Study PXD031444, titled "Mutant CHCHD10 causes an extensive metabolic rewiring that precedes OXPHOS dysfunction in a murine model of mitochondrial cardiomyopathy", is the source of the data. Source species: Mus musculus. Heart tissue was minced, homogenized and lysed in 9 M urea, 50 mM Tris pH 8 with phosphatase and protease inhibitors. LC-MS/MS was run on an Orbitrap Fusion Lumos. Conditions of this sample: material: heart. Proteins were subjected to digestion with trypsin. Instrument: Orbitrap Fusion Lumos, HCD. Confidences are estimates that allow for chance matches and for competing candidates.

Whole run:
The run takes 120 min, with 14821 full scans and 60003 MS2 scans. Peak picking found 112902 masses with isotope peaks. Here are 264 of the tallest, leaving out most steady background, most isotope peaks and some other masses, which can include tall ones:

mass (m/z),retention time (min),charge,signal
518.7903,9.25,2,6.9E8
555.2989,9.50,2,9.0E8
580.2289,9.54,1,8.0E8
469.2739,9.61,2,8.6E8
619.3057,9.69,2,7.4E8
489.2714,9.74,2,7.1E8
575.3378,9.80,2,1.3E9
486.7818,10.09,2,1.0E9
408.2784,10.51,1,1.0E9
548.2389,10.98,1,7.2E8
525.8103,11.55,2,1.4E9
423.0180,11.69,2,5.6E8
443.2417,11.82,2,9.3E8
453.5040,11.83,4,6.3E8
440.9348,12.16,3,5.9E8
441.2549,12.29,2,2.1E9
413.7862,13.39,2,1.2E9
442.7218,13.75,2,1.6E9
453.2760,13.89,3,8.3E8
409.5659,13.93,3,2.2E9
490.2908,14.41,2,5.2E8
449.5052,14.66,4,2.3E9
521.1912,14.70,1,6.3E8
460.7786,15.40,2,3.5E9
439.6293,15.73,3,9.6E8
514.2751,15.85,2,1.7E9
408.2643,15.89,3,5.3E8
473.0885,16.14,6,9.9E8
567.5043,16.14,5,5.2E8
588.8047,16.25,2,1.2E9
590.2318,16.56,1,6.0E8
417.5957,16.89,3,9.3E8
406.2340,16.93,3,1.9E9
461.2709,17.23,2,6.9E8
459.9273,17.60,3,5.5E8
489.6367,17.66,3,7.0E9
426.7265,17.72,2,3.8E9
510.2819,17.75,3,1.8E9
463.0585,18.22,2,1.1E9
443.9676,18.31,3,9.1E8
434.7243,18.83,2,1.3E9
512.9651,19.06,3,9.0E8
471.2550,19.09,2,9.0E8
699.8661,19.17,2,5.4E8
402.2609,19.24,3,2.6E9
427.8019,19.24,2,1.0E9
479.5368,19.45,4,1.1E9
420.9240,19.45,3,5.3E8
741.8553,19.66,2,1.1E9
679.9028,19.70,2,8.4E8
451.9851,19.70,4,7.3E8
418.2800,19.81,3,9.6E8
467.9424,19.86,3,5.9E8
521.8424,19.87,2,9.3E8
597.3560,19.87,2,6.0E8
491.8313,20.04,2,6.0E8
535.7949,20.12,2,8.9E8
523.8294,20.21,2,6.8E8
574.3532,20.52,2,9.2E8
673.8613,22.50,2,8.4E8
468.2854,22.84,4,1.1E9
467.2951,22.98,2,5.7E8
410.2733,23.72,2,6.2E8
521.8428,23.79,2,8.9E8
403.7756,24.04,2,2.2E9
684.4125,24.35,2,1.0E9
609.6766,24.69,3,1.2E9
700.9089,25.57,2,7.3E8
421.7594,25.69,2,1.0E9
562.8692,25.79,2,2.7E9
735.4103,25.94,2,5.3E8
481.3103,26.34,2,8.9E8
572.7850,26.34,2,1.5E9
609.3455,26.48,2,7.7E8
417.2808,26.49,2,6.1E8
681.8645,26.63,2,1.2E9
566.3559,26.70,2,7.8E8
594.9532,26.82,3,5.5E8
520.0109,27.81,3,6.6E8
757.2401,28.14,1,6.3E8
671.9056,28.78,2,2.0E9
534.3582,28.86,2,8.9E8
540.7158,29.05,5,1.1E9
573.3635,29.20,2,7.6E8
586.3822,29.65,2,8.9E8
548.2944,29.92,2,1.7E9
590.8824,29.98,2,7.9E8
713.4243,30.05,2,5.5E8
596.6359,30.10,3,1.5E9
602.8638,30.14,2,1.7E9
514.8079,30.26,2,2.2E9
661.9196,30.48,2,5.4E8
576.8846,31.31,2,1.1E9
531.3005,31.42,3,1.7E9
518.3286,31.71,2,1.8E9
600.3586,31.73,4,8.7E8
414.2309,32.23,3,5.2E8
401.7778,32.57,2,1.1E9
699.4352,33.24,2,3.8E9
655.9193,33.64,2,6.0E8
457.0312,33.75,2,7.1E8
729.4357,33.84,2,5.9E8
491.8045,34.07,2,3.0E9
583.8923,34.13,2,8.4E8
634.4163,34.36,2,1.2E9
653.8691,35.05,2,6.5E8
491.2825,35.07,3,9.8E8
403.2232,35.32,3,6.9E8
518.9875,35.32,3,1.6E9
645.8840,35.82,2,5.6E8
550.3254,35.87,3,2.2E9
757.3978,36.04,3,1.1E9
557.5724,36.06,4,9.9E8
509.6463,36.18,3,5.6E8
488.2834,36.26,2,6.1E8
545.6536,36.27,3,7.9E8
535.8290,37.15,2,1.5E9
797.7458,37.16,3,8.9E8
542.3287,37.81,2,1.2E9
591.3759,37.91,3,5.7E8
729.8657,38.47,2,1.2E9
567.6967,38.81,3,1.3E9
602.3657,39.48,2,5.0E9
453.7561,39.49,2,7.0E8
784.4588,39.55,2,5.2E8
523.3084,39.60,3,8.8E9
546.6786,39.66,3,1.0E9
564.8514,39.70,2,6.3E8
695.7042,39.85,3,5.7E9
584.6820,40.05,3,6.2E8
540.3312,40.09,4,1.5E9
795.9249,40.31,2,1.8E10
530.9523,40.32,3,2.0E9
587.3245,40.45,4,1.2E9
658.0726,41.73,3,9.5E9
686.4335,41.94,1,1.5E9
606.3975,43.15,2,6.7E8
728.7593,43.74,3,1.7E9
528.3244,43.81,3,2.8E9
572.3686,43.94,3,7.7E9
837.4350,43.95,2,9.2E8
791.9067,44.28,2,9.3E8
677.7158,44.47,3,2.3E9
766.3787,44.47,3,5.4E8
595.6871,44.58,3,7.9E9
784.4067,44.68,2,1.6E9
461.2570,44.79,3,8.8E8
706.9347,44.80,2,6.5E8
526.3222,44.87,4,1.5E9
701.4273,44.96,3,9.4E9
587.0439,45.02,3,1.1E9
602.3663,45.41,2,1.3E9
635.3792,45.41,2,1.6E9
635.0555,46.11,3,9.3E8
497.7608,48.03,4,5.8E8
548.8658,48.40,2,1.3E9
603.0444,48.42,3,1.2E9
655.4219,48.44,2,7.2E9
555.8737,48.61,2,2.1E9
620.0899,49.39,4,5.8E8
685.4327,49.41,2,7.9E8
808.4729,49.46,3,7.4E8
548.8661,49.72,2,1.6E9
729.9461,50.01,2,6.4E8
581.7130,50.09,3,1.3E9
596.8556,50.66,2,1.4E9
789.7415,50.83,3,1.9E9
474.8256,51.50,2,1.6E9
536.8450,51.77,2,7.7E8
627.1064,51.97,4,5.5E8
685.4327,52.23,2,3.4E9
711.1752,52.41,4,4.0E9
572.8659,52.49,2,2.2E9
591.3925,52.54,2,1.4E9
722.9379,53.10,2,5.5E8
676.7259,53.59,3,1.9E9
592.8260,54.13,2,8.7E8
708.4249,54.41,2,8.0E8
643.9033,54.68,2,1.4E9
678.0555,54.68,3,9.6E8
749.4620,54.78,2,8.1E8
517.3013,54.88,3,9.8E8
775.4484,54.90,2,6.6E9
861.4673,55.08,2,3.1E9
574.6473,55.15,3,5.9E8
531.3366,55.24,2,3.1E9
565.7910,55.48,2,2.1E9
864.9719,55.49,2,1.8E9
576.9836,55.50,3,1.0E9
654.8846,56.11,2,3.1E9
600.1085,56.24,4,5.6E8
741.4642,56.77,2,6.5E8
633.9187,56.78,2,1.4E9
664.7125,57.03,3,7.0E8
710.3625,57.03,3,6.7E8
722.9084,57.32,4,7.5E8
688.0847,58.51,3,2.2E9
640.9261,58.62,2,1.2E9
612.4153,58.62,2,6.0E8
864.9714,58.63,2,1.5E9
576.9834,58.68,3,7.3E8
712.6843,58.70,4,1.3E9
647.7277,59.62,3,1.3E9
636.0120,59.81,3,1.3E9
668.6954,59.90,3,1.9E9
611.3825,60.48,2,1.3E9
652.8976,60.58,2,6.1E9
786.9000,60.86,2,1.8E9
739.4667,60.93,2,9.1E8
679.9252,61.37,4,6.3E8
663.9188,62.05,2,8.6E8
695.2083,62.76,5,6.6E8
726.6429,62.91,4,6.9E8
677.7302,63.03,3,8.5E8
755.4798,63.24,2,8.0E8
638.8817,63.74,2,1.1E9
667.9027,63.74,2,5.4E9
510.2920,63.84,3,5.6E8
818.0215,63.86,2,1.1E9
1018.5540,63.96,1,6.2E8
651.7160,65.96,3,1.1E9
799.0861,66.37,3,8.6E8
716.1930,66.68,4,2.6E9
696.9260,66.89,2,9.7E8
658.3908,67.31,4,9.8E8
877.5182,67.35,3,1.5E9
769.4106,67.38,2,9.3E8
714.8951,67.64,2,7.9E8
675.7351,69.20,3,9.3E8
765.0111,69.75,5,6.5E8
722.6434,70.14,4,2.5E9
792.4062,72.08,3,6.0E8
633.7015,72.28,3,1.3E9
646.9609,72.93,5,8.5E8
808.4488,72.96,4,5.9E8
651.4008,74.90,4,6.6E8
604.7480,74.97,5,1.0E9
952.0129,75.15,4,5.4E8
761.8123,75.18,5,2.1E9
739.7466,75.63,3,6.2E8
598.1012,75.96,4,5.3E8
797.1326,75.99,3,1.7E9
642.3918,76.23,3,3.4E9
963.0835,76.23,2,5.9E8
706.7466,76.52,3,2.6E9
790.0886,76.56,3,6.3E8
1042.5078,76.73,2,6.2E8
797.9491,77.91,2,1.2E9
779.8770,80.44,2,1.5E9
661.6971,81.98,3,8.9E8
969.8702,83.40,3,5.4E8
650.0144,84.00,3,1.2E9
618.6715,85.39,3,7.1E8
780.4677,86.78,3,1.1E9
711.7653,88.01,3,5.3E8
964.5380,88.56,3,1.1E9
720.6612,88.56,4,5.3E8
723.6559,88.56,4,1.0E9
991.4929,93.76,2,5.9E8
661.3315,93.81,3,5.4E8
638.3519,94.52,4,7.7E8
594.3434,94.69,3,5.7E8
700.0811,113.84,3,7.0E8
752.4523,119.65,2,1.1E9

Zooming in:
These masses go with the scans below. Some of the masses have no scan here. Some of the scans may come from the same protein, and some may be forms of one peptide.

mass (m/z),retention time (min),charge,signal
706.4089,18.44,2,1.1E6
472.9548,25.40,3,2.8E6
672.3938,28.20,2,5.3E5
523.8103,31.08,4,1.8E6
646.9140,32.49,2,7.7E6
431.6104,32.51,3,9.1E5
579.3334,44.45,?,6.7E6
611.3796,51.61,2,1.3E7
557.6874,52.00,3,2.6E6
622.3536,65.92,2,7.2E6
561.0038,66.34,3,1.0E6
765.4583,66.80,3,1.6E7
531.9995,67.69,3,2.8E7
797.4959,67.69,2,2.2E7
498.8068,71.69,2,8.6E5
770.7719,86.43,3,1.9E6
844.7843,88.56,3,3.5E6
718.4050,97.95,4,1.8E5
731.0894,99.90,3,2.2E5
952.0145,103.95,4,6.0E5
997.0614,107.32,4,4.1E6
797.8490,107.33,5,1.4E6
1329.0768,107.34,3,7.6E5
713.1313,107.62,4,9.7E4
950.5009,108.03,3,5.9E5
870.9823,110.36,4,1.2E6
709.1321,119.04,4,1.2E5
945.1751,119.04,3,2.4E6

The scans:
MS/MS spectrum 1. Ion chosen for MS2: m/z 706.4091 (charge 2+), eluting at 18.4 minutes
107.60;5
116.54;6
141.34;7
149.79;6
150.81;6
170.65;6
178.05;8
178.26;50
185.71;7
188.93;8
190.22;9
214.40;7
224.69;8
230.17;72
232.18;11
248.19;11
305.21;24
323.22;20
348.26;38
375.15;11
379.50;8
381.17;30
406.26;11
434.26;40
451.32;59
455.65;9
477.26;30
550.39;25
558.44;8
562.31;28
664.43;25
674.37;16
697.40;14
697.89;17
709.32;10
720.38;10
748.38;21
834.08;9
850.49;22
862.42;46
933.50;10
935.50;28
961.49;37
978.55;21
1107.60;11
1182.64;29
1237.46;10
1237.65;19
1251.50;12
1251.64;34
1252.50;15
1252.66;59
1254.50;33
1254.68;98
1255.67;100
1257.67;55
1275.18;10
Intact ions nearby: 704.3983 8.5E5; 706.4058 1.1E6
Possible sequences:
1. [+304.2071]-EQGENVK[+304.2071] (confident)
Protein: Nebulin-related-anchoring protein (Nrap, Q80XB4)
Peak labels:
mz,ion
305.21,cleaved tag
406.26,a1+
434.26,b1+
451.32,y1+
550.39,y2+
562.31,b2+
664.43,y3+
697.40,p-H2O++
697.89,p-NH3++
720.38,a4+
748.38,b4+
850.49,y5+
862.42,b5+
933.50,a6+
961.49,b6+
978.55,y6+

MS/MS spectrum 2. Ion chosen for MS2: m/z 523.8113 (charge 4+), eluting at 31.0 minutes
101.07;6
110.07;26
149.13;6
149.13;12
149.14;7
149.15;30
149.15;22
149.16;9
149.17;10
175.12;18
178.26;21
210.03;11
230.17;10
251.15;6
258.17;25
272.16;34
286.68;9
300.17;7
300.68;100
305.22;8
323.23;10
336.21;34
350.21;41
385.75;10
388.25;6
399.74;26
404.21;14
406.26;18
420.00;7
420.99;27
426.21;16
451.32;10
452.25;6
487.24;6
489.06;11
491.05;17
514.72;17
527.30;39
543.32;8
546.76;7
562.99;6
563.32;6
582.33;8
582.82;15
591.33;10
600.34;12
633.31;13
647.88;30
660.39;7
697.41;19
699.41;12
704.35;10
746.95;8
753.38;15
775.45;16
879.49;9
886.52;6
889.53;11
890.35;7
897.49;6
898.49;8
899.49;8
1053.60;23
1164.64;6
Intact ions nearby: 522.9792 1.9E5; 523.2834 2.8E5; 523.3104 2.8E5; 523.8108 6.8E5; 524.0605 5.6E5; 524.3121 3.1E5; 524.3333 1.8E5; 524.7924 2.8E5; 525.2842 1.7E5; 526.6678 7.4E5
Possible sequences:
1. [+304.2071]-THGVVIQPAYK[+304.2071]DR (confident)
Protein: OX-2 membrane glycoprotein (Cd200, O54901)
Peak labels:
mz,ion
101.07,Q immonium
110.07,H immonium
175.12,y1+
272.16,b2++
300.68,b3++
305.22,cleaved tag
350.21,b4++
399.74,b5++
406.26,b1+
527.30,y6++
543.32,b2+
562.99,y12+++
563.32,y12+++ isotope
582.33,b3-H2O+
582.82,y7-NH3++
591.33,y7++
600.34,b3+
647.88,y8++
697.41,y9++
699.41,b4+
746.95,y10++
775.45,y11++
879.49,internal-PAYK[+304.2071]D
1053.60,y6+
1164.64,y7-NH3+

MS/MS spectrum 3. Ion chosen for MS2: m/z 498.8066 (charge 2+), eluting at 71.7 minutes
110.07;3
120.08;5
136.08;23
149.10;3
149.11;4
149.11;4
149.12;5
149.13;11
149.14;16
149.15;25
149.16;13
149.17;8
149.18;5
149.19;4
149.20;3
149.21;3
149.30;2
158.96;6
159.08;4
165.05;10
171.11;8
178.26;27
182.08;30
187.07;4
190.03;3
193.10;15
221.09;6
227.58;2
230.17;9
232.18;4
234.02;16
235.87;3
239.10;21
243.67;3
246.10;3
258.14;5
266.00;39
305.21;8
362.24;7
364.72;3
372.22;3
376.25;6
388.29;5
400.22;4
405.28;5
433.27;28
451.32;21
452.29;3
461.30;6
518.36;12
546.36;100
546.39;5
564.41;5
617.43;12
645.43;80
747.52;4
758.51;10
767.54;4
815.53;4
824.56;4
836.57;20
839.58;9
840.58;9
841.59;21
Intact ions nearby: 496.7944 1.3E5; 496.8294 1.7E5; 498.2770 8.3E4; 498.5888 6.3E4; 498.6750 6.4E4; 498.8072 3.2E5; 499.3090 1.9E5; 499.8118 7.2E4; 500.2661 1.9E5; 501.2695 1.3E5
Possible sequences: no confident match

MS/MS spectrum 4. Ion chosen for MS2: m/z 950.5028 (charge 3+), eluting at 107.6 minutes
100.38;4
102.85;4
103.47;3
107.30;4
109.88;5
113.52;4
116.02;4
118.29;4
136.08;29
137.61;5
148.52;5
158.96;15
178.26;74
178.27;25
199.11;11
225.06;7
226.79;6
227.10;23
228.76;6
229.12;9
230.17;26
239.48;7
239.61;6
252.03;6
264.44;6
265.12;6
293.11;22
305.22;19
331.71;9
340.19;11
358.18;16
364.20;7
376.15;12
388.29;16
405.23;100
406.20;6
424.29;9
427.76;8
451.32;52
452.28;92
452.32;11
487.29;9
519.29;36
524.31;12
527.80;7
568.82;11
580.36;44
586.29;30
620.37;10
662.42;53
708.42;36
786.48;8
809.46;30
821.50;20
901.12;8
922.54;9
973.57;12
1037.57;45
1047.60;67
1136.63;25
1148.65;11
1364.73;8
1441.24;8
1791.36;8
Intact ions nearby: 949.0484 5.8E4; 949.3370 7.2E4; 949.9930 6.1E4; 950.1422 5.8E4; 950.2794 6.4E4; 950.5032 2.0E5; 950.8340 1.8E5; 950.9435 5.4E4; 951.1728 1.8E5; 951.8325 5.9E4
Possible sequences:
1. [+304.2071]-FPLM[+15.9949]LDVYELC[+57.0215]TPELQEK[+304.2071] (confident)
Protein: Ubiquitin carboxyl-terminal hydrolase 14 (Usp14, Q9JMA1)
Peak labels:
mz,ion
136.08,Y immonium
199.11,internal-TP
227.10,internal-PE
229.12,internal-LD
265.12,internal-YE-CO
293.11,internal-YE
305.22,cleaved tag
340.19,internal-PEL
358.18,internal-PLM[+15.9949]
376.15,internal-M[+15.9949]LD
406.20,internal-YEL
424.29,a1+
451.32,y1+
452.28,b1+
524.31,y6++
580.36,y2+
586.29,internal-PLM[+15.9949]LD
662.42,b3+
708.42,y3+
809.46,b4+
821.50,y4+
922.54,b5+
973.57,b6-CH4SO+
1037.57,b6+
1047.60,y6+
1136.63,b7+
1148.65,y7+
1364.73,b9-CH4SO+

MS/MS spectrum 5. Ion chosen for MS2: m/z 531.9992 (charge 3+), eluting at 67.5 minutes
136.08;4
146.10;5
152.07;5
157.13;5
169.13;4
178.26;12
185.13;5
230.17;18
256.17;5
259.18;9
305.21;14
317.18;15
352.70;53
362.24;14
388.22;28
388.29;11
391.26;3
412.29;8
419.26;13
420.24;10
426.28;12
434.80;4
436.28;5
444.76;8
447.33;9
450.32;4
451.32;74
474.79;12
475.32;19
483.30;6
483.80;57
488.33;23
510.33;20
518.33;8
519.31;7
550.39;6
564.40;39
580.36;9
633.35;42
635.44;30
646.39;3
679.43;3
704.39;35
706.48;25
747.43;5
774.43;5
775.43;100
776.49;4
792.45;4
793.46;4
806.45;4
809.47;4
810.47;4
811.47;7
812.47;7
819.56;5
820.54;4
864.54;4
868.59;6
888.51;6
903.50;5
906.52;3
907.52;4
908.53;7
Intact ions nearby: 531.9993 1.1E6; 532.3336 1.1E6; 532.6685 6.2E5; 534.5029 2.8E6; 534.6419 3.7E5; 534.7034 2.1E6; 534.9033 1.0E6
Possible sequences:
1. [+304.2071]-DVNAAIAAIK[+304.2071] (confident)
Protein: Tubulin alpha-4A chain (Tuba4a, P68368)
Peak labels:
mz,ion
157.13,internal-AI-CO
185.13,internal-AI
256.17,internal-AAI
305.21,cleaved tag
420.24,b1+
451.32,y1+
519.31,b2+
564.40,y2+
633.35,b3+
635.44,y3+
704.39,b4+
706.48,y4+
747.43,a5+
775.43,b5+
819.56,y5+
888.51,b6+

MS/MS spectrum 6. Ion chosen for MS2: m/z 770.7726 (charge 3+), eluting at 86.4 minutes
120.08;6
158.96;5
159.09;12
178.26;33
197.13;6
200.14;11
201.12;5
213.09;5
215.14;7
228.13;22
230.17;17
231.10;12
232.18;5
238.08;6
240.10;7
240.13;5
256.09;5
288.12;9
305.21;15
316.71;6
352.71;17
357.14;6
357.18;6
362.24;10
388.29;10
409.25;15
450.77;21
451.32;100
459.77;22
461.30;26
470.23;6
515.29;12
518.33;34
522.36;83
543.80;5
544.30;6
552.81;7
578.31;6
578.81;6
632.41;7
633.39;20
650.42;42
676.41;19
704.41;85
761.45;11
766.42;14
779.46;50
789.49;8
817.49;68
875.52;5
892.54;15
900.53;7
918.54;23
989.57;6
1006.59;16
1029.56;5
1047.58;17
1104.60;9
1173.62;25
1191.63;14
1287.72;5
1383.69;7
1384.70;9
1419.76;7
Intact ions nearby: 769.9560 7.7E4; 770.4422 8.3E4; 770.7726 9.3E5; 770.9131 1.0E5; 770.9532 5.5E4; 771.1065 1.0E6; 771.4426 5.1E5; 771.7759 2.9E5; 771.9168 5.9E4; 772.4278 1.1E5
Possible sequences:
1. [+304.2071]-GVGWLTEGSLNLEQAK[+304.2071] (confident)
Protein: Nebulin-related-anchoring protein (Nrap, Q80XB4)
Peak labels:
mz,ion
159.09,W immonium
197.13,internal-LT-H2O
200.14,internal-LN-CO
201.12,internal-SL
213.09,internal-TE-H2O
215.14,internal-LT
228.13,internal-LN
231.10,internal-TE
288.12,internal-TEG
305.21,cleaved tag
357.18,internal-NLE
362.24,b1+
451.32,y1+
461.30,b2+
518.33,b3+
522.36,y2+
632.41,y3-H2O+
633.39,y3-NH3+
650.42,y3+
676.41,a4+
704.41,b4+
761.45,y4-H2O+
779.46,y4+
789.49,a5+
817.49,b5+
875.52,y5-NH3+
892.54,y5+
900.53,b6-H2O+
918.54,b6+
989.57,y6-NH3+
1006.59,y6+
1029.56,b7-H2O+
1047.58,b7+
1104.60,b8+
1173.62,b9-H2O+
1191.63,b9+

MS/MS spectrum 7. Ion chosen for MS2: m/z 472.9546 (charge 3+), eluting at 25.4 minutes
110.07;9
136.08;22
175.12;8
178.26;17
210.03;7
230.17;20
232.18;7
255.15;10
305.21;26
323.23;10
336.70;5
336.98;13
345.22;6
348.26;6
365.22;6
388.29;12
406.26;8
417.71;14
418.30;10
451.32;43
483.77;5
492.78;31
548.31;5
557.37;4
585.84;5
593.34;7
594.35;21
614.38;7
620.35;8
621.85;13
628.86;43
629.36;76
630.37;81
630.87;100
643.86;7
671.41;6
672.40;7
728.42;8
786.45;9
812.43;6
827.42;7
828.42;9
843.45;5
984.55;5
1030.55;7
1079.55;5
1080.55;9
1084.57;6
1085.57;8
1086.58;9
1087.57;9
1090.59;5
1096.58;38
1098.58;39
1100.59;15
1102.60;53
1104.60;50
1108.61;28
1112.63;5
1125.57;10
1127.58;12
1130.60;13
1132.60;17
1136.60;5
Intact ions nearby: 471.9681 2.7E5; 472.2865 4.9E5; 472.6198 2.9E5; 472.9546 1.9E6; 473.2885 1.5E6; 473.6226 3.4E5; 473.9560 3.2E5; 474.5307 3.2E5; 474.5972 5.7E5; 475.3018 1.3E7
Possible sequences:
1. [+304.2071]-LRDGGYK[+304.2071] (probable)
Protein: Nebulin-related-anchoring protein (Nrap, Q80XB4)
Peak labels:
mz,ion
136.08,Y immonium
305.21,cleaved tag
336.70,b3-NH3++
345.22,b3++
365.22,b4-NH3++
418.30,b1+
451.32,y1+
483.77,b6++
557.37,b2-NH3+
614.38,y2+
671.41,y3+
672.40,b3-NH3+
728.42,y4+
786.45,b5-NH3+
843.45,y5+

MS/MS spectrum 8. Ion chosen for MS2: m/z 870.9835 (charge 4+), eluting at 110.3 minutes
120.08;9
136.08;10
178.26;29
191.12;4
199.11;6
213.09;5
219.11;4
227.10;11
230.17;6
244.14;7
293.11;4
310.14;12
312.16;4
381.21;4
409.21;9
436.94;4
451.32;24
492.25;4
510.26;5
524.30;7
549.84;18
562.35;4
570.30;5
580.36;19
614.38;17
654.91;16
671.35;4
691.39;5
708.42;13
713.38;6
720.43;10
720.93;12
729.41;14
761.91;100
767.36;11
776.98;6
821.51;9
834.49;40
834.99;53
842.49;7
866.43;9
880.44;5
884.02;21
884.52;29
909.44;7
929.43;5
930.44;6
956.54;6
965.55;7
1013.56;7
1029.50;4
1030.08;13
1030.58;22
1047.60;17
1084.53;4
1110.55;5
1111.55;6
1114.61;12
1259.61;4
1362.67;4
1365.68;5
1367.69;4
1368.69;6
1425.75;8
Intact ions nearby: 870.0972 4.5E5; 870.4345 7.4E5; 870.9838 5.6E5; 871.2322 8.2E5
Possible sequences:
1. [+304.2071]-DVK[+304.2071]FPLMLDVYELC[+57.0215]TPELQEK[+304.2071] selected as M+1 (confident)
Protein: Ubiquitin carboxyl-terminal hydrolase 14 (Usp14, Q9JMA1)
Peak labels:
mz,ion
120.08,F immonium
136.08,Y immonium
451.32,y1+
524.30,y6++
549.84,b4++
562.35,y2-H2O+
570.30,internal-PLMLD
580.36,y2+
654.91,b6++
691.39,y3-NH3+
708.42,y3+
720.43,b7++
720.93,b7++ isotope
776.98,b8++
821.51,y4+
834.49,b9++
834.99,b9++ isotope
884.02,b10++
884.52,b10++ isotope
965.55,b11++
1030.08,b12++
1030.58,y6-NH3+
1047.60,y6+

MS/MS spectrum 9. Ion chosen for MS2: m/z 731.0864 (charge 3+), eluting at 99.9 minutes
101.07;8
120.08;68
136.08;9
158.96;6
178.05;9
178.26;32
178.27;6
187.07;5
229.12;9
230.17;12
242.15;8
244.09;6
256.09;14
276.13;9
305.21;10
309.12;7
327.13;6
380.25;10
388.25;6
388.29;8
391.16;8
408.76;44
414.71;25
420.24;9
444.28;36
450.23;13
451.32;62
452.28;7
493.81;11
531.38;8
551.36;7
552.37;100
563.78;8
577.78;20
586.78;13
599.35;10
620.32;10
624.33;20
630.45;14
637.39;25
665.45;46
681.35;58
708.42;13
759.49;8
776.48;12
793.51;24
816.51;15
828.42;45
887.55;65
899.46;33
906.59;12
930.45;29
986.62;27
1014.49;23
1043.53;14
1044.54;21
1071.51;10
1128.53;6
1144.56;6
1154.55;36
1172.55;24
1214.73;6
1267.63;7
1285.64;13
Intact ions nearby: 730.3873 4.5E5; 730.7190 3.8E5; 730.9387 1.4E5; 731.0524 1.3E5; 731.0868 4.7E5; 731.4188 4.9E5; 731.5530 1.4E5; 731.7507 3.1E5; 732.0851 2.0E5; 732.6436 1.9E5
Possible sequences:
1. [+304.2071]-DGFGFADGTLLQLTK[+304.2071] (probable)
Protein: Ectonucleoside triphosphate diphosphohydrolase 5 (Entpd5, Q9WUZ9)
Peak labels:
mz,ion
101.07,Q immonium
120.08,F immonium
187.07,internal-AD
242.15,internal-LQ
244.09,internal-ADG
276.13,internal-GFA
305.21,cleaved tag
388.25,y4-H2O++
391.16,internal-GFAD
420.24,b1+
451.32,y1+
552.37,y2+
624.33,b3+
665.45,y3+
681.35,b4+
776.48,y4-NH3+
793.51,y4+
828.42,b5+
899.46,b6+
906.59,y5+
1014.49,b7+
1071.51,b8+
1144.56,a9+
1154.55,b9-H2O+
1172.55,b9+
1267.63,b10-H2O+
1285.64,b10+

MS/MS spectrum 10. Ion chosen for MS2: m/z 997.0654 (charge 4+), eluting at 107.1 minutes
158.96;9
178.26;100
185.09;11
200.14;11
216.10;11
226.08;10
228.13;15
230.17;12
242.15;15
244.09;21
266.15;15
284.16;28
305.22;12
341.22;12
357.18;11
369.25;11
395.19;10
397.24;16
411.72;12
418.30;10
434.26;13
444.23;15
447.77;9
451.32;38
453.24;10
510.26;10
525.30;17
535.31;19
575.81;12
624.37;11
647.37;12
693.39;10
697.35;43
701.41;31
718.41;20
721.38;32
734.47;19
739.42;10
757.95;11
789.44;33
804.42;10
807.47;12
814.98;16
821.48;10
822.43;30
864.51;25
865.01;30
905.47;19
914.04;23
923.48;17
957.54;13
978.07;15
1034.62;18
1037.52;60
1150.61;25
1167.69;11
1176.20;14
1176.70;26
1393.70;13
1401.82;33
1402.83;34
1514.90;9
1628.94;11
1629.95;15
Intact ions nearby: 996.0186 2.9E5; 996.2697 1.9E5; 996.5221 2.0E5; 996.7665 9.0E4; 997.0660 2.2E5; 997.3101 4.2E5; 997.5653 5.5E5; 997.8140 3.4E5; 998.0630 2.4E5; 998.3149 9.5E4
Possible sequences:
1. [+304.2071]-ETWTTNINEIQPSVLQVVNLPIVERPVC[+57.0215]K[+304.2071] (probable)
Protein: Prothrombin (F2, P19221)
Peak labels:
mz,ion
185.09,internal-PS
200.14,internal-NI-CO
216.10,internal-TN
226.08,internal-NE-H2O
228.13,internal-NI
242.15,internal-IQ
244.09,internal-NE
266.15,internal-PSV-H2O
284.16,internal-PSV
305.22,cleaved tag
341.22,internal-VLQ
357.18,internal-INE
397.24,internal-PSVL
434.26,b1+
451.32,y1+
525.30,internal-PSVLQ
535.31,b2+
624.37,internal-PSVLQV
693.39,a3+
701.41,y9++
721.38,b3+
757.95,y10++
804.42,b4-H2O+
807.47,y4+
814.98,y11++
822.43,b4+
864.51,y12++
865.01,y12++ isotope
905.47,b5-H2O+
914.04,y13++
923.48,b5+
978.07,y14++
1034.62,y15++
1037.52,b6+
1150.61,b7+
1167.69,y18-NH3++
1176.20,y18++
1176.70,y18++ isotope
1393.70,b9+
1401.82,y9+
1402.83,y9+ isotope
1514.90,y10+
1628.94,y11+
1629.95,y11+ isotope

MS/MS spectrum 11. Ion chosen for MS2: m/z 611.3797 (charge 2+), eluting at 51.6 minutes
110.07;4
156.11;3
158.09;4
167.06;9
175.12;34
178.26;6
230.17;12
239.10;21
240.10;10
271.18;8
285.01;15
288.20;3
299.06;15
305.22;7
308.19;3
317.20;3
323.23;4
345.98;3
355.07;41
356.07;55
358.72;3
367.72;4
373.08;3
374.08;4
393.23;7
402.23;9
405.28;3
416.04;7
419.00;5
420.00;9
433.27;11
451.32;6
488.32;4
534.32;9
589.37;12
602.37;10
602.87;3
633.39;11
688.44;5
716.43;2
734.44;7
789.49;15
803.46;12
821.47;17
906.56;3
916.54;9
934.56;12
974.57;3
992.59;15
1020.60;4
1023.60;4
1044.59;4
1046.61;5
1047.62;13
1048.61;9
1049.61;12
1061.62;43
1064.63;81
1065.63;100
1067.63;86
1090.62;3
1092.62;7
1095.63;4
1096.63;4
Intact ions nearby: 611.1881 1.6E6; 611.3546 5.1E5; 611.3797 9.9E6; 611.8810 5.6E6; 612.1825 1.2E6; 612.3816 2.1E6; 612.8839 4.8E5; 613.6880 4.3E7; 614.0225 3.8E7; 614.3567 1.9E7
Possible sequences:
1. [+304.2071]-QTVTSLLR (confident)
Protein: Prothrombin (F2, P19221)
Peak labels:
mz,ion
158.09,y1-NH3+
175.12,y1+
271.18,y2-NH3+
288.20,y2+
305.22,cleaved tag
405.28,a1+
433.27,b1+
488.32,y4+
534.32,b2+
589.37,y5+
602.37,p-H2O++
602.87,p-NH3++
633.39,b3+
688.44,y6+
716.43,b4-H2O+
734.44,b4+
789.49,y7+
803.46,b5-H2O+
821.47,b5+
906.56,a6+
916.54,b6-H2O+
934.56,b6+

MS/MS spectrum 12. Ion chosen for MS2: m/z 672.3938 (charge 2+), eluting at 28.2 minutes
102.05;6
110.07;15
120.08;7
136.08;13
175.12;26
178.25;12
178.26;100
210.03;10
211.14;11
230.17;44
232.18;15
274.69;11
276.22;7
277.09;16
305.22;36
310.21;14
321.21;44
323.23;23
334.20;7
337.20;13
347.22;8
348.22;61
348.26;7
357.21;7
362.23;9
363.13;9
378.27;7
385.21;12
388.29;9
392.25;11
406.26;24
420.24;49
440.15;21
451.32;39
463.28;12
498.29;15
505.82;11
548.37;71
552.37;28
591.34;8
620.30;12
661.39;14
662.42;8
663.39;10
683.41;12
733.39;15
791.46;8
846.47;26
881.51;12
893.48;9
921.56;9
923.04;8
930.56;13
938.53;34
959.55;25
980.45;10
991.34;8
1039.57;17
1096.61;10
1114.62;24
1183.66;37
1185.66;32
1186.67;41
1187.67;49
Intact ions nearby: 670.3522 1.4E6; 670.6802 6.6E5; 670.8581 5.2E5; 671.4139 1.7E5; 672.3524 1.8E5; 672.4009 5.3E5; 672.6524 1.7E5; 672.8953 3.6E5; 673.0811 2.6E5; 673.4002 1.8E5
Possible sequences:
1. [+304.2071]-TGPTMTK[+304.2071] (probable)
Protein: Translation initiation factor IF-3, mitochondrial (Mtif3, Q9CZD5)
Peak labels:
mz,ion
305.22,cleaved tag
378.27,a1+
406.26,b1+
451.32,y1+
463.28,b2+
552.37,y2+
661.39,b4+
663.39,p-H2O++
683.41,y3+
881.51,y5+
893.48,b6+
938.53,y6+

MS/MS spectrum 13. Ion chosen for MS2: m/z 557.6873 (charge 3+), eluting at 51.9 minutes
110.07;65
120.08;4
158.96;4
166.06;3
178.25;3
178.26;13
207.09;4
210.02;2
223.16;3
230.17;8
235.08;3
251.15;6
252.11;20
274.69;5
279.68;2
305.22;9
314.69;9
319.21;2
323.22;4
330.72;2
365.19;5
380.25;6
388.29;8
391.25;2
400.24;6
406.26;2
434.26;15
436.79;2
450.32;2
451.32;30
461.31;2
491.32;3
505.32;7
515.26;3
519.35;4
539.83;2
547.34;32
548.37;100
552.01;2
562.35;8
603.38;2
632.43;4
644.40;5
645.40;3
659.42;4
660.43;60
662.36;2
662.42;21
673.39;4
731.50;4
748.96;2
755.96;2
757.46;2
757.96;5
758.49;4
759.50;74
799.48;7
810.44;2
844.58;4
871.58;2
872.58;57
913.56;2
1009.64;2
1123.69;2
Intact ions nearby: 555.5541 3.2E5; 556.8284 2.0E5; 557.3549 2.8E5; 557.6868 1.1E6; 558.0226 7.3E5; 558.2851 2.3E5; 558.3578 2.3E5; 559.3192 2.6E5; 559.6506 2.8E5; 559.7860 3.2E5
Possible sequences:
1. [+304.2071]-EIIVLHNPK[+304.2071] (confident)
Protein: Triacylglycerol hydrolase DDHD2 (Ddhd2, Q80Y98)
Peak labels:
mz,ion
110.07,H immonium
223.16,internal-LH-CO
251.15,internal-LH
252.11,internal-HN
274.69,y2++
305.22,cleaved tag
365.19,internal-LHN
400.24,y4++
406.26,a1+
434.26,b1+
451.32,y1+
505.32,b6++
519.35,a2+
547.34,b2+
548.37,y2+
552.01,p-NH3+++
562.35,b7++
632.43,a3+
644.40,y3-H2O+
645.40,y3-NH3+
660.43,b3+
662.42,y3+
731.50,a4+
759.50,b4+
799.48,y4+
844.58,a5+
872.58,b5+
1009.64,b6+
1123.69,b7+

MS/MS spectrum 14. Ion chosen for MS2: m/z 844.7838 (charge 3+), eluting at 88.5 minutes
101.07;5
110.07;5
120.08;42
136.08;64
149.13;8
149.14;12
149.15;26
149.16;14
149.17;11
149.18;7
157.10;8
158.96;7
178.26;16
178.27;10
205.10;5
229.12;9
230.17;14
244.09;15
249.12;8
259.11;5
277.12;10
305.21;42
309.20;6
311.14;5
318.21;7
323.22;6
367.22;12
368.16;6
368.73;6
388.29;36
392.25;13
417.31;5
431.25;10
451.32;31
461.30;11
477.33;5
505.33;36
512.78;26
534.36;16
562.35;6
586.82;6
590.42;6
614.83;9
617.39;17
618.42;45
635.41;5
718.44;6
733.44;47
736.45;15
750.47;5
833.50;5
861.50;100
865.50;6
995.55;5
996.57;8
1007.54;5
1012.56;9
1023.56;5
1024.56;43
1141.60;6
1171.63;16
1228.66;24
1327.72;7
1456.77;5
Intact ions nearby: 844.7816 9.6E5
Possible sequences:
1. [+304.2071]-SLIDQYFGVEFETTM[+15.9949]K[+304.2071] (probable)
Protein: Ubiquitin carboxyl-terminal hydrolase 14 (Usp14, Q9JMA1)
Peak labels:
mz,ion
101.07,Q immonium
120.08,F immonium
136.08,Y immonium
157.10,internal-GV
205.10,internal-FG
229.12,internal-ID
244.09,internal-DQ
249.12,internal-EF-CO
259.11,internal-EF-H2O
277.12,internal-EF
305.21,cleaved tag
311.14,internal-YF
368.16,internal-YFG
392.25,b1+
451.32,y1+
477.33,a2+
505.33,b2+
534.36,y2-CH4SO+
590.42,a3+
618.42,b3+
635.41,y3-CH4SO+
733.44,b4+
736.45,y4-CH4SO+
833.50,a5+
861.50,b5+
865.50,y5-CH4SO+
996.57,a6+
1007.54,b6-NH3+
1012.56,y6-CH4SO+
1024.56,b6+
1141.60,y7-CH4SO+
1171.63,b7+
1228.66,b8+
1327.72,b9+
1456.77,b10+

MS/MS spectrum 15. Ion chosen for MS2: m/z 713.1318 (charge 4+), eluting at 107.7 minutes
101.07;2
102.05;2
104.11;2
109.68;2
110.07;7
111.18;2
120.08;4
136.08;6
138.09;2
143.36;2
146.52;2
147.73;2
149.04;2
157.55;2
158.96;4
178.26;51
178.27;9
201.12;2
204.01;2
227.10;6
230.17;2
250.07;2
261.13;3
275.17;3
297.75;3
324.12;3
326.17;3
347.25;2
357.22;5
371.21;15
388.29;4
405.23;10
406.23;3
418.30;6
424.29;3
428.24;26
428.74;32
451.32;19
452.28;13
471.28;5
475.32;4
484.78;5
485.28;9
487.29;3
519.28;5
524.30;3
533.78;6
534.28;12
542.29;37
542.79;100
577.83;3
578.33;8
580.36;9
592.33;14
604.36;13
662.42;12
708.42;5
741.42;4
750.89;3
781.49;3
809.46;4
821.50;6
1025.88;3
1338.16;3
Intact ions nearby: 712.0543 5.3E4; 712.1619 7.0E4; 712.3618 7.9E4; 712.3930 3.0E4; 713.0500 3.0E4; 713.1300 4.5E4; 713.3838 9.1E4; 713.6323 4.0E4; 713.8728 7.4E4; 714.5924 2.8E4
Same neutral mass as scan 4, in a different charge state and at about the same time. The peaks in common include scan 4's b1+, b3+, b4+, y1+, y2+, y3+, y4+ and y6++.
Possible sequences:
1. [+304.2071]-FPLM[+15.9949]LDVYELC[+57.0215]TPELQEK[+304.2071] (probable)
Protein: Ubiquitin carboxyl-terminal hydrolase 14 (Usp14, Q9JMA1)
Peak labels:
mz,ion
101.07,Q immonium
102.05,E immonium
120.08,F immonium
136.08,Y immonium
424.29,a1+
451.32,y1+
452.28,b1+
524.30,y6++
580.36,y2+
662.42,b3+
708.42,y3+
809.46,b4+
821.50,y4+

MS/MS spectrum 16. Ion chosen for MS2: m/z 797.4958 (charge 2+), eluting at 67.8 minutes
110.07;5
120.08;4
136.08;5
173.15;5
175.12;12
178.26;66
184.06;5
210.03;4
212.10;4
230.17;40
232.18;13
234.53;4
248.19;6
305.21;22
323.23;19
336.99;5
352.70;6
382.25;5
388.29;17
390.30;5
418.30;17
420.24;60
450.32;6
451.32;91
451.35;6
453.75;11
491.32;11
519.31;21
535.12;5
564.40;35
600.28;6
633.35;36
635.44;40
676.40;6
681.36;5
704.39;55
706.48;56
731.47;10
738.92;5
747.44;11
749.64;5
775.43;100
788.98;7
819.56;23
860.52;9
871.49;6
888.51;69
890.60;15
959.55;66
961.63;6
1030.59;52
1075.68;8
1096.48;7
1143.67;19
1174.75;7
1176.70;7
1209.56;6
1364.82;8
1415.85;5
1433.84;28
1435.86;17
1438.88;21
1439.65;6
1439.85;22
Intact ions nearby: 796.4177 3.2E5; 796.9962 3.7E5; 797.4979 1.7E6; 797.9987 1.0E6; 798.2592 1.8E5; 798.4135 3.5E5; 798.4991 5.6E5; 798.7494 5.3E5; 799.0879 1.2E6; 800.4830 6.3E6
The same neutral mass as scan 5, in a different charge state and at about the same time. Shared peaks include that scan's b4+, b5+, b6+, y1+, y2+, y3+, y4+ and y5+.
Possible sequences:
1. [+304.2071]-DVNAAIAAIK[+304.2071] (confident)
Protein: Tubulin alpha-4A chain (Tuba4a, P68368)
Peak labels:
mz,ion
305.21,cleaved tag
420.24,b1+
451.32,y1+
491.32,a2+
519.31,b2+
564.40,y2+
633.35,b3+
635.44,y3+
676.40,a4+
704.39,b4+
706.48,y4+
747.44,a5+
775.43,b5+
788.98,p-NH3++
819.56,y5+
860.52,a6+
871.49,b6-NH3+
888.51,b6+
890.60,y6+
959.55,b7+
961.63,y7+
1030.59,b8+
1075.68,y8+
1143.67,b9+
1174.75,y9+

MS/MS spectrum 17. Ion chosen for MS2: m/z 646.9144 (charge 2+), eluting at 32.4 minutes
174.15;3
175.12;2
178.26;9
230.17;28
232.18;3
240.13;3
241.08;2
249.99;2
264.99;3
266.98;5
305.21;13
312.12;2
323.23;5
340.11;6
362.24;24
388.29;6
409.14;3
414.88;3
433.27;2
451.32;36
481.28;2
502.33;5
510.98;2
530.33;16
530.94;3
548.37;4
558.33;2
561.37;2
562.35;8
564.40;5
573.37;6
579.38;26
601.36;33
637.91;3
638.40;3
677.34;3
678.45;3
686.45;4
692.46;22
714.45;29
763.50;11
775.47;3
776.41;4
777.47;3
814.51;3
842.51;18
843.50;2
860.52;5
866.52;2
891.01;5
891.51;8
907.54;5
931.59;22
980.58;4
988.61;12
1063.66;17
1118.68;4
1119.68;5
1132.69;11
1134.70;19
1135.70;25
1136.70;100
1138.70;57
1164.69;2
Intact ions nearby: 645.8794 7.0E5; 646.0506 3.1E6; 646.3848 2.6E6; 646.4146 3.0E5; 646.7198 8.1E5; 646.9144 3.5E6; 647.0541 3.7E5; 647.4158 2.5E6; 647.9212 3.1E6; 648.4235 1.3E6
Possible sequences:
1. [+304.2071]-GPAAIQK[+304.2071] (confident)
Protein: Keratin, type I cytoskeletal 9 (KRT9, P35527, Homo sapiens) (or a close relative), a common contaminant
Peak labels:
mz,ion
240.13,internal-PAA
305.21,cleaved tag
362.24,b1+
451.32,y1+
481.28,internal-PAAIQ
502.33,a3+
530.33,b3+
561.37,y2-H2O+
562.35,y2-NH3+
573.37,a4+
579.38,y2+
601.36,b4+
637.91,p-H2O++
638.40,p-NH3++
686.45,a5+
692.46,y3+
714.45,b5+
763.50,y4+
814.51,a6+
842.51,b6+
931.59,y6+

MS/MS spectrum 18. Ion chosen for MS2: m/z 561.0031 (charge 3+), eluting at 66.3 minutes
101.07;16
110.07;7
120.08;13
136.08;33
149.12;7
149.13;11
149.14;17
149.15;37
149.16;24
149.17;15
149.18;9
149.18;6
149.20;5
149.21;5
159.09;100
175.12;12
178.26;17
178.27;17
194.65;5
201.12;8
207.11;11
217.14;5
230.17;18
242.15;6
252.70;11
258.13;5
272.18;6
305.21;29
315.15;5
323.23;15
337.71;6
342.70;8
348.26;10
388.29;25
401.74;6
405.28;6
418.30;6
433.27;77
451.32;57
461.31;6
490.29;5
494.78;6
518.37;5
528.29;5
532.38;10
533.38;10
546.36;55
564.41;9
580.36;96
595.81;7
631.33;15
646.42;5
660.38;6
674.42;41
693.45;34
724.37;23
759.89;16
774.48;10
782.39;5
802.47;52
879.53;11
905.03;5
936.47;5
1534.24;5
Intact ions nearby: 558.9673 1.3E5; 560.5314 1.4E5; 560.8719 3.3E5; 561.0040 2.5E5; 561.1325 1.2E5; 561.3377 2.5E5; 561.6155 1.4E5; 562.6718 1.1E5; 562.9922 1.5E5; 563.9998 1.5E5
Possible sequences:
1. [+304.2071]-QIQQWIEK[+304.2071] (confident)
Protein: Translation initiation factor IF-3, mitochondrial (Mtif3, Q9CZD5)
Peak labels:
mz,ion
101.07,Q immonium
159.09,W immonium
242.15,internal-IQ
305.21,cleaved tag
315.15,internal-QW
405.28,a1+
433.27,b1+
451.32,y1+
518.37,a2+
546.36,b2+
580.36,y2+
646.42,a3+
674.42,b3+
693.45,y3+
774.48,a4+
802.47,b4+
879.53,y4+

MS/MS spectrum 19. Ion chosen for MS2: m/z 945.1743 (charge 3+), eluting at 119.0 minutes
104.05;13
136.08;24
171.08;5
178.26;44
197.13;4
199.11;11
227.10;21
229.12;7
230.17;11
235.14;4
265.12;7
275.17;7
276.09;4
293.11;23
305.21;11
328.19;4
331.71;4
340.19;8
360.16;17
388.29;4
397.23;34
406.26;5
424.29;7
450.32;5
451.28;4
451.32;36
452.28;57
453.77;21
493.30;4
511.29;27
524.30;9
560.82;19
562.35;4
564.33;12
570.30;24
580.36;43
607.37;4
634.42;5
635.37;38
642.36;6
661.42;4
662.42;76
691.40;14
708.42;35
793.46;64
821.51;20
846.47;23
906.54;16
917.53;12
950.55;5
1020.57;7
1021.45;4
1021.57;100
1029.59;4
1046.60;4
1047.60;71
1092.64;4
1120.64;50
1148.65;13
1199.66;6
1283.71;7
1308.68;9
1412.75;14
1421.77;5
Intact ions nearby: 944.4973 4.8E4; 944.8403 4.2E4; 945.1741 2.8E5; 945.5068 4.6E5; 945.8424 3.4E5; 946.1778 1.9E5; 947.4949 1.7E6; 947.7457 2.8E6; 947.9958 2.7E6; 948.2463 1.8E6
Relative to scan 4, this peptide measures about 15.99 Da lighter. The peaks in common include that scan's b3+, y1+, y2+, y3+, y4+, y6+, y6++ and y7+. Moved by the same mass: scan 4's b4+ to 793.46, b5+ to 906.54, b6+ to 1021.57, b7+ to 1120.64.
Possible sequences:
1. [+304.2071]-FPLMLDVYELC[+57.0215]TPELQEK[+304.2071] (confident)
Protein: Ubiquitin carboxyl-terminal hydrolase 14 (Usp14, Q9JMA1)
Peak labels:
mz,ion
104.05,M immonium
136.08,Y immonium
199.11,internal-TP
227.10,internal-PE
229.12,internal-LD
265.12,internal-YE-CO
293.11,internal-YE
305.21,cleaved tag
328.19,internal-LDV
340.19,internal-PEL
360.16,internal-MLD
424.29,a1+
451.32,y1+
452.28,b1+
524.30,y6++
562.35,y2-H2O+
570.30,internal-PLMLD
580.36,y2+
634.42,a3+
662.42,b3+
691.40,y3-NH3+
708.42,y3+
793.46,b4+
821.51,y4+
906.54,b5+
950.55,y5+
1021.57,b6+
1029.59,y6-H2O+
1047.60,y6+
1092.64,a7+
1120.64,b7+
1148.65,y7+
1283.71,b8+
1308.68,y8+
1412.75,b9+
1421.77,y9+

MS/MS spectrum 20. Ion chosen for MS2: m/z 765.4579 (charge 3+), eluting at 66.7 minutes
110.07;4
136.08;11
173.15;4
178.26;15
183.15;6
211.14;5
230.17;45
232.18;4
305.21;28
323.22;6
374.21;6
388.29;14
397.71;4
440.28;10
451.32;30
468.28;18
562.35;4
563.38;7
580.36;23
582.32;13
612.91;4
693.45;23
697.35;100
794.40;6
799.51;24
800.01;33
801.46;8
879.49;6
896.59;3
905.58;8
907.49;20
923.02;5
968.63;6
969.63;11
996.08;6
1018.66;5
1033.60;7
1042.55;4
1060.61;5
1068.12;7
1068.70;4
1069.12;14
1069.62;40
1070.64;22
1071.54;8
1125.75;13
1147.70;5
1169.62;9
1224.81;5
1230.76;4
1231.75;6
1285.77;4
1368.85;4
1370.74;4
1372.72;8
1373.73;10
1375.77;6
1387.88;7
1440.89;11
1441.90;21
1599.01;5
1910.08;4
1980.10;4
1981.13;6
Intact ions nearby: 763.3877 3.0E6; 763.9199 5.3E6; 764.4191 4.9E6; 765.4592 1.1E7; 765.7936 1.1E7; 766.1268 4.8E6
Possible sequences:
1. [+304.2071]-YNDPIYVK[+304.2071]LEK[+304.2071] (confident)
Protein: AP-1 complex subunit beta-1 (Ap1b1, O35643) (or a close relative)
Peak labels:
mz,ion
136.08,Y immonium
183.15,internal-PI-CO
211.14,internal-PI
305.21,cleaved tag
374.21,internal-PIY
440.28,a1+
451.32,y1+
468.28,b1+
562.35,y2-H2O+
563.38,y4++
580.36,y2+
582.32,b2+
612.91,y5++
693.45,y3+
697.35,b3+
794.40,b4+
799.51,y8++
800.01,y8++ isotope
801.46,b8++
879.49,a5+
905.58,internal-PIYVK[+304.2071]
907.49,b5+
1018.66,internal-PIYVK[+304.2071]L
1125.75,y4+
1169.62,b7+
1224.81,y5+
1387.88,y6+

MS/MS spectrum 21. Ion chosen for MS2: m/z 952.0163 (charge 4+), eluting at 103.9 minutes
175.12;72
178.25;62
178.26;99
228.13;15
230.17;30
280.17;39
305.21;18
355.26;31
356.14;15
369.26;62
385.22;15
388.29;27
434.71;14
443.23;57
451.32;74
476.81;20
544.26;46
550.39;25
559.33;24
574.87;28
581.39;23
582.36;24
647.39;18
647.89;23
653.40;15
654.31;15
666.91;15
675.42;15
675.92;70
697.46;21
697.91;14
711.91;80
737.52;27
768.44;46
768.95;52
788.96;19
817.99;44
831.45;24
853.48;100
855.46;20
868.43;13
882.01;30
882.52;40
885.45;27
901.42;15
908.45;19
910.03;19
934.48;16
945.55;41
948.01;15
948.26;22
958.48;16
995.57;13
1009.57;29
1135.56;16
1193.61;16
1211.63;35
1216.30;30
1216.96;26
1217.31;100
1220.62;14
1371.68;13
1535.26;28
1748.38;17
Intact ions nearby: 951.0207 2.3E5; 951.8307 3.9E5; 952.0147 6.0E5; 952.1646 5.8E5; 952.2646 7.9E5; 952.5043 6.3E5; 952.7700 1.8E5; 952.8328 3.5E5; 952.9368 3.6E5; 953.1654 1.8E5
Possible sequences:
1. [+304.2071]-K[+304.2071]PTETQELVQQVLSLATQDSDNPDLRDR (probable)
Protein: AP-1 complex subunit beta-1 (Ap1b1, O35643)
Peak labels:
mz,ion
175.12,y1+
280.17,y4++
305.21,cleaved tag
369.26,b1++
385.22,internal-DLR
434.71,y7-NH3++
443.23,y7++
544.26,y9++
559.33,y4+
647.39,b6++
647.89,b6++ isotope
711.91,b7++
737.52,b1+
768.44,b8++
817.99,b9++
868.43,y7-NH3+
882.01,b10++
882.52,b10++ isotope
885.45,y7+
908.45,y16++
995.57,b12++
1135.56,y20++

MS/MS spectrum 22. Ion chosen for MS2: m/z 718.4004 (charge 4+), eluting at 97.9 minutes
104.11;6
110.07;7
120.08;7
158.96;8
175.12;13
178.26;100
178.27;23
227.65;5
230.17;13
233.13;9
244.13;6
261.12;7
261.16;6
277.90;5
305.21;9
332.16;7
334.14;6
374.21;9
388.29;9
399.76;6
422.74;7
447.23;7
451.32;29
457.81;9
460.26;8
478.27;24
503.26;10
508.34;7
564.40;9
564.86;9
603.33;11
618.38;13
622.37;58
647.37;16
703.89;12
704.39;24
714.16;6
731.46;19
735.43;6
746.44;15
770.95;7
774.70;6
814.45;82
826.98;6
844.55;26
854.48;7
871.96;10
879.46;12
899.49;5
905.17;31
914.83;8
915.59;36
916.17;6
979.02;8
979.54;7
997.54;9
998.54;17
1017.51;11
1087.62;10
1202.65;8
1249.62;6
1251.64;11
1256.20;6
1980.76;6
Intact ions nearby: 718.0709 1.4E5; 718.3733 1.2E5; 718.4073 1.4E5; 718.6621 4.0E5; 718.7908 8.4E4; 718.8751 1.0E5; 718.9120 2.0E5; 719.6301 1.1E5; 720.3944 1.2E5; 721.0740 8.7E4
Possible sequences: unknown

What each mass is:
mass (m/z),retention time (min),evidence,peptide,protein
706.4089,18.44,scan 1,[+304.2071]-EQGENVK[+304.2071],Nrap
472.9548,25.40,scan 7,[+304.2071]-LRDGGYK[+304.2071],Nrap
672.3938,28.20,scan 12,[+304.2071]-TGPTMTK[+304.2071],Mtif3
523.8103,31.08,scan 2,[+304.2071]-THGVVIQPAYK[+304.2071]DR,Cd200
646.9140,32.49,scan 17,[+304.2071]-GPAAIQK[+304.2071],"KRT9 of Homo sapiens (or a close relative), a contaminant"
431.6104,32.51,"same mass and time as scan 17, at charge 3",[+304.2071]-GPAAIQK[+304.2071],"KRT9 of Homo sapiens (or a close relative), a contaminant"
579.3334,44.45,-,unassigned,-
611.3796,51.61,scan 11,[+304.2071]-QTVTSLLR,F2
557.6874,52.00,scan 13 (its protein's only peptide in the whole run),[+304.2071]-EIIVLHNPK[+304.2071],Ddhd2 (rests on one peptide)
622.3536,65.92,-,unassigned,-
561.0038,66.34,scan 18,[+304.2071]-QIQQWIEK[+304.2071],Mtif3
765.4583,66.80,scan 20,[+304.2071]-YNDPIYVK[+304.2071]LEK[+304.2071],Ap1b1 (or a close relative)
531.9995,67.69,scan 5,[+304.2071]-DVNAAIAAIK[+304.2071],Tuba4a
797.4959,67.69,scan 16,[+304.2071]-DVNAAIAAIK[+304.2071],Tuba4a
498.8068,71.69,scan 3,unassigned,-
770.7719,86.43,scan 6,[+304.2071]-GVGWLTEGSLNLEQAK[+304.2071],Nrap
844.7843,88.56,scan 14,[+304.2071]-SLIDQYFGVEFETTM[+15.9949]K[+304.2071],Usp14
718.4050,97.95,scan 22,unassigned,-
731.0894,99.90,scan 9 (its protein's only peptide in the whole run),[+304.2071]-DGFGFADGTLLQLTK[+304.2071],Entpd5 (rests on one peptide)
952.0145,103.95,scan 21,[+304.2071]-K[+304.2071]PTETQELVQQVLSLATQDSDNPDLRDR,Ap1b1
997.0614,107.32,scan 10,[+304.2071]-ETWTTNINEIQPSVLQVVNLPIVERPVC[+57.0215]K[+304.2071],F2
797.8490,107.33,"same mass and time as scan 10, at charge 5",[+304.2071]-ETWTTNINEIQPSVLQVVNLPIVERPVC[+57.0215]K[+304.2071],F2
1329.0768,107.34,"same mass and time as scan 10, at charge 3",[+304.2071]-ETWTTNINEIQPSVLQVVNLPIVERPVC[+57.0215]K[+304.2071],F2
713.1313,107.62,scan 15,[+304.2071]-FPLM[+15.9949]LDVYELC[+57.0215]TPELQEK[+304.2071],Usp14
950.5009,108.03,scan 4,[+304.2071]-FPLM[+15.9949]LDVYELC[+57.0215]TPELQEK[+304.2071],Usp14
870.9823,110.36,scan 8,[+304.2071]-DVK[+304.2071]FPLMLDVYELC[+57.0215]TPELQEK[+304.2071] selected as M+1,Usp14
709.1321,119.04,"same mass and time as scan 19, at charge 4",[+304.2071]-FPLMLDVYELC[+57.0215]TPELQEK[+304.2071],Usp14
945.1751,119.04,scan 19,[+304.2071]-FPLMLDVYELC[+57.0215]TPELQEK[+304.2071],Usp14

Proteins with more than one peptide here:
- Scans 1, 6 and 7: 3 peptides of Nebulin-related-anchoring protein (Nrap, Q80XB4). These scans cover residues 689-704, 993-999 and 1033-1039 of its 1728 residues.
- Scans 4, 8, 14, 15 and 19: 3 peptides of Ubiquitin carboxyl-terminal hydrolase 14 (Usp14, Q9JMA1). These scans cover residues 241-256 and 346-366 of its 493 residues.
- Scans 10 and 11: 2 peptides of Prothrombin (F2, P19221). These scans cover residues 484-491 and 506-534 of its 618 residues.
- Scans 12 and 18: 2 peptides of Translation initiation factor IF-3, mitochondrial (Mtif3, Q9CZD5). These scans cover residues 150-156 and 175-182 of its 276 residues.
- Scans 20 and 21: 2 peptides of AP-1 complex subunit beta-1 (Ap1b1, O35643). These scans cover residues 328-338 and 495-522 of its 943 residues. 1 of the peptides could also come from a close relative.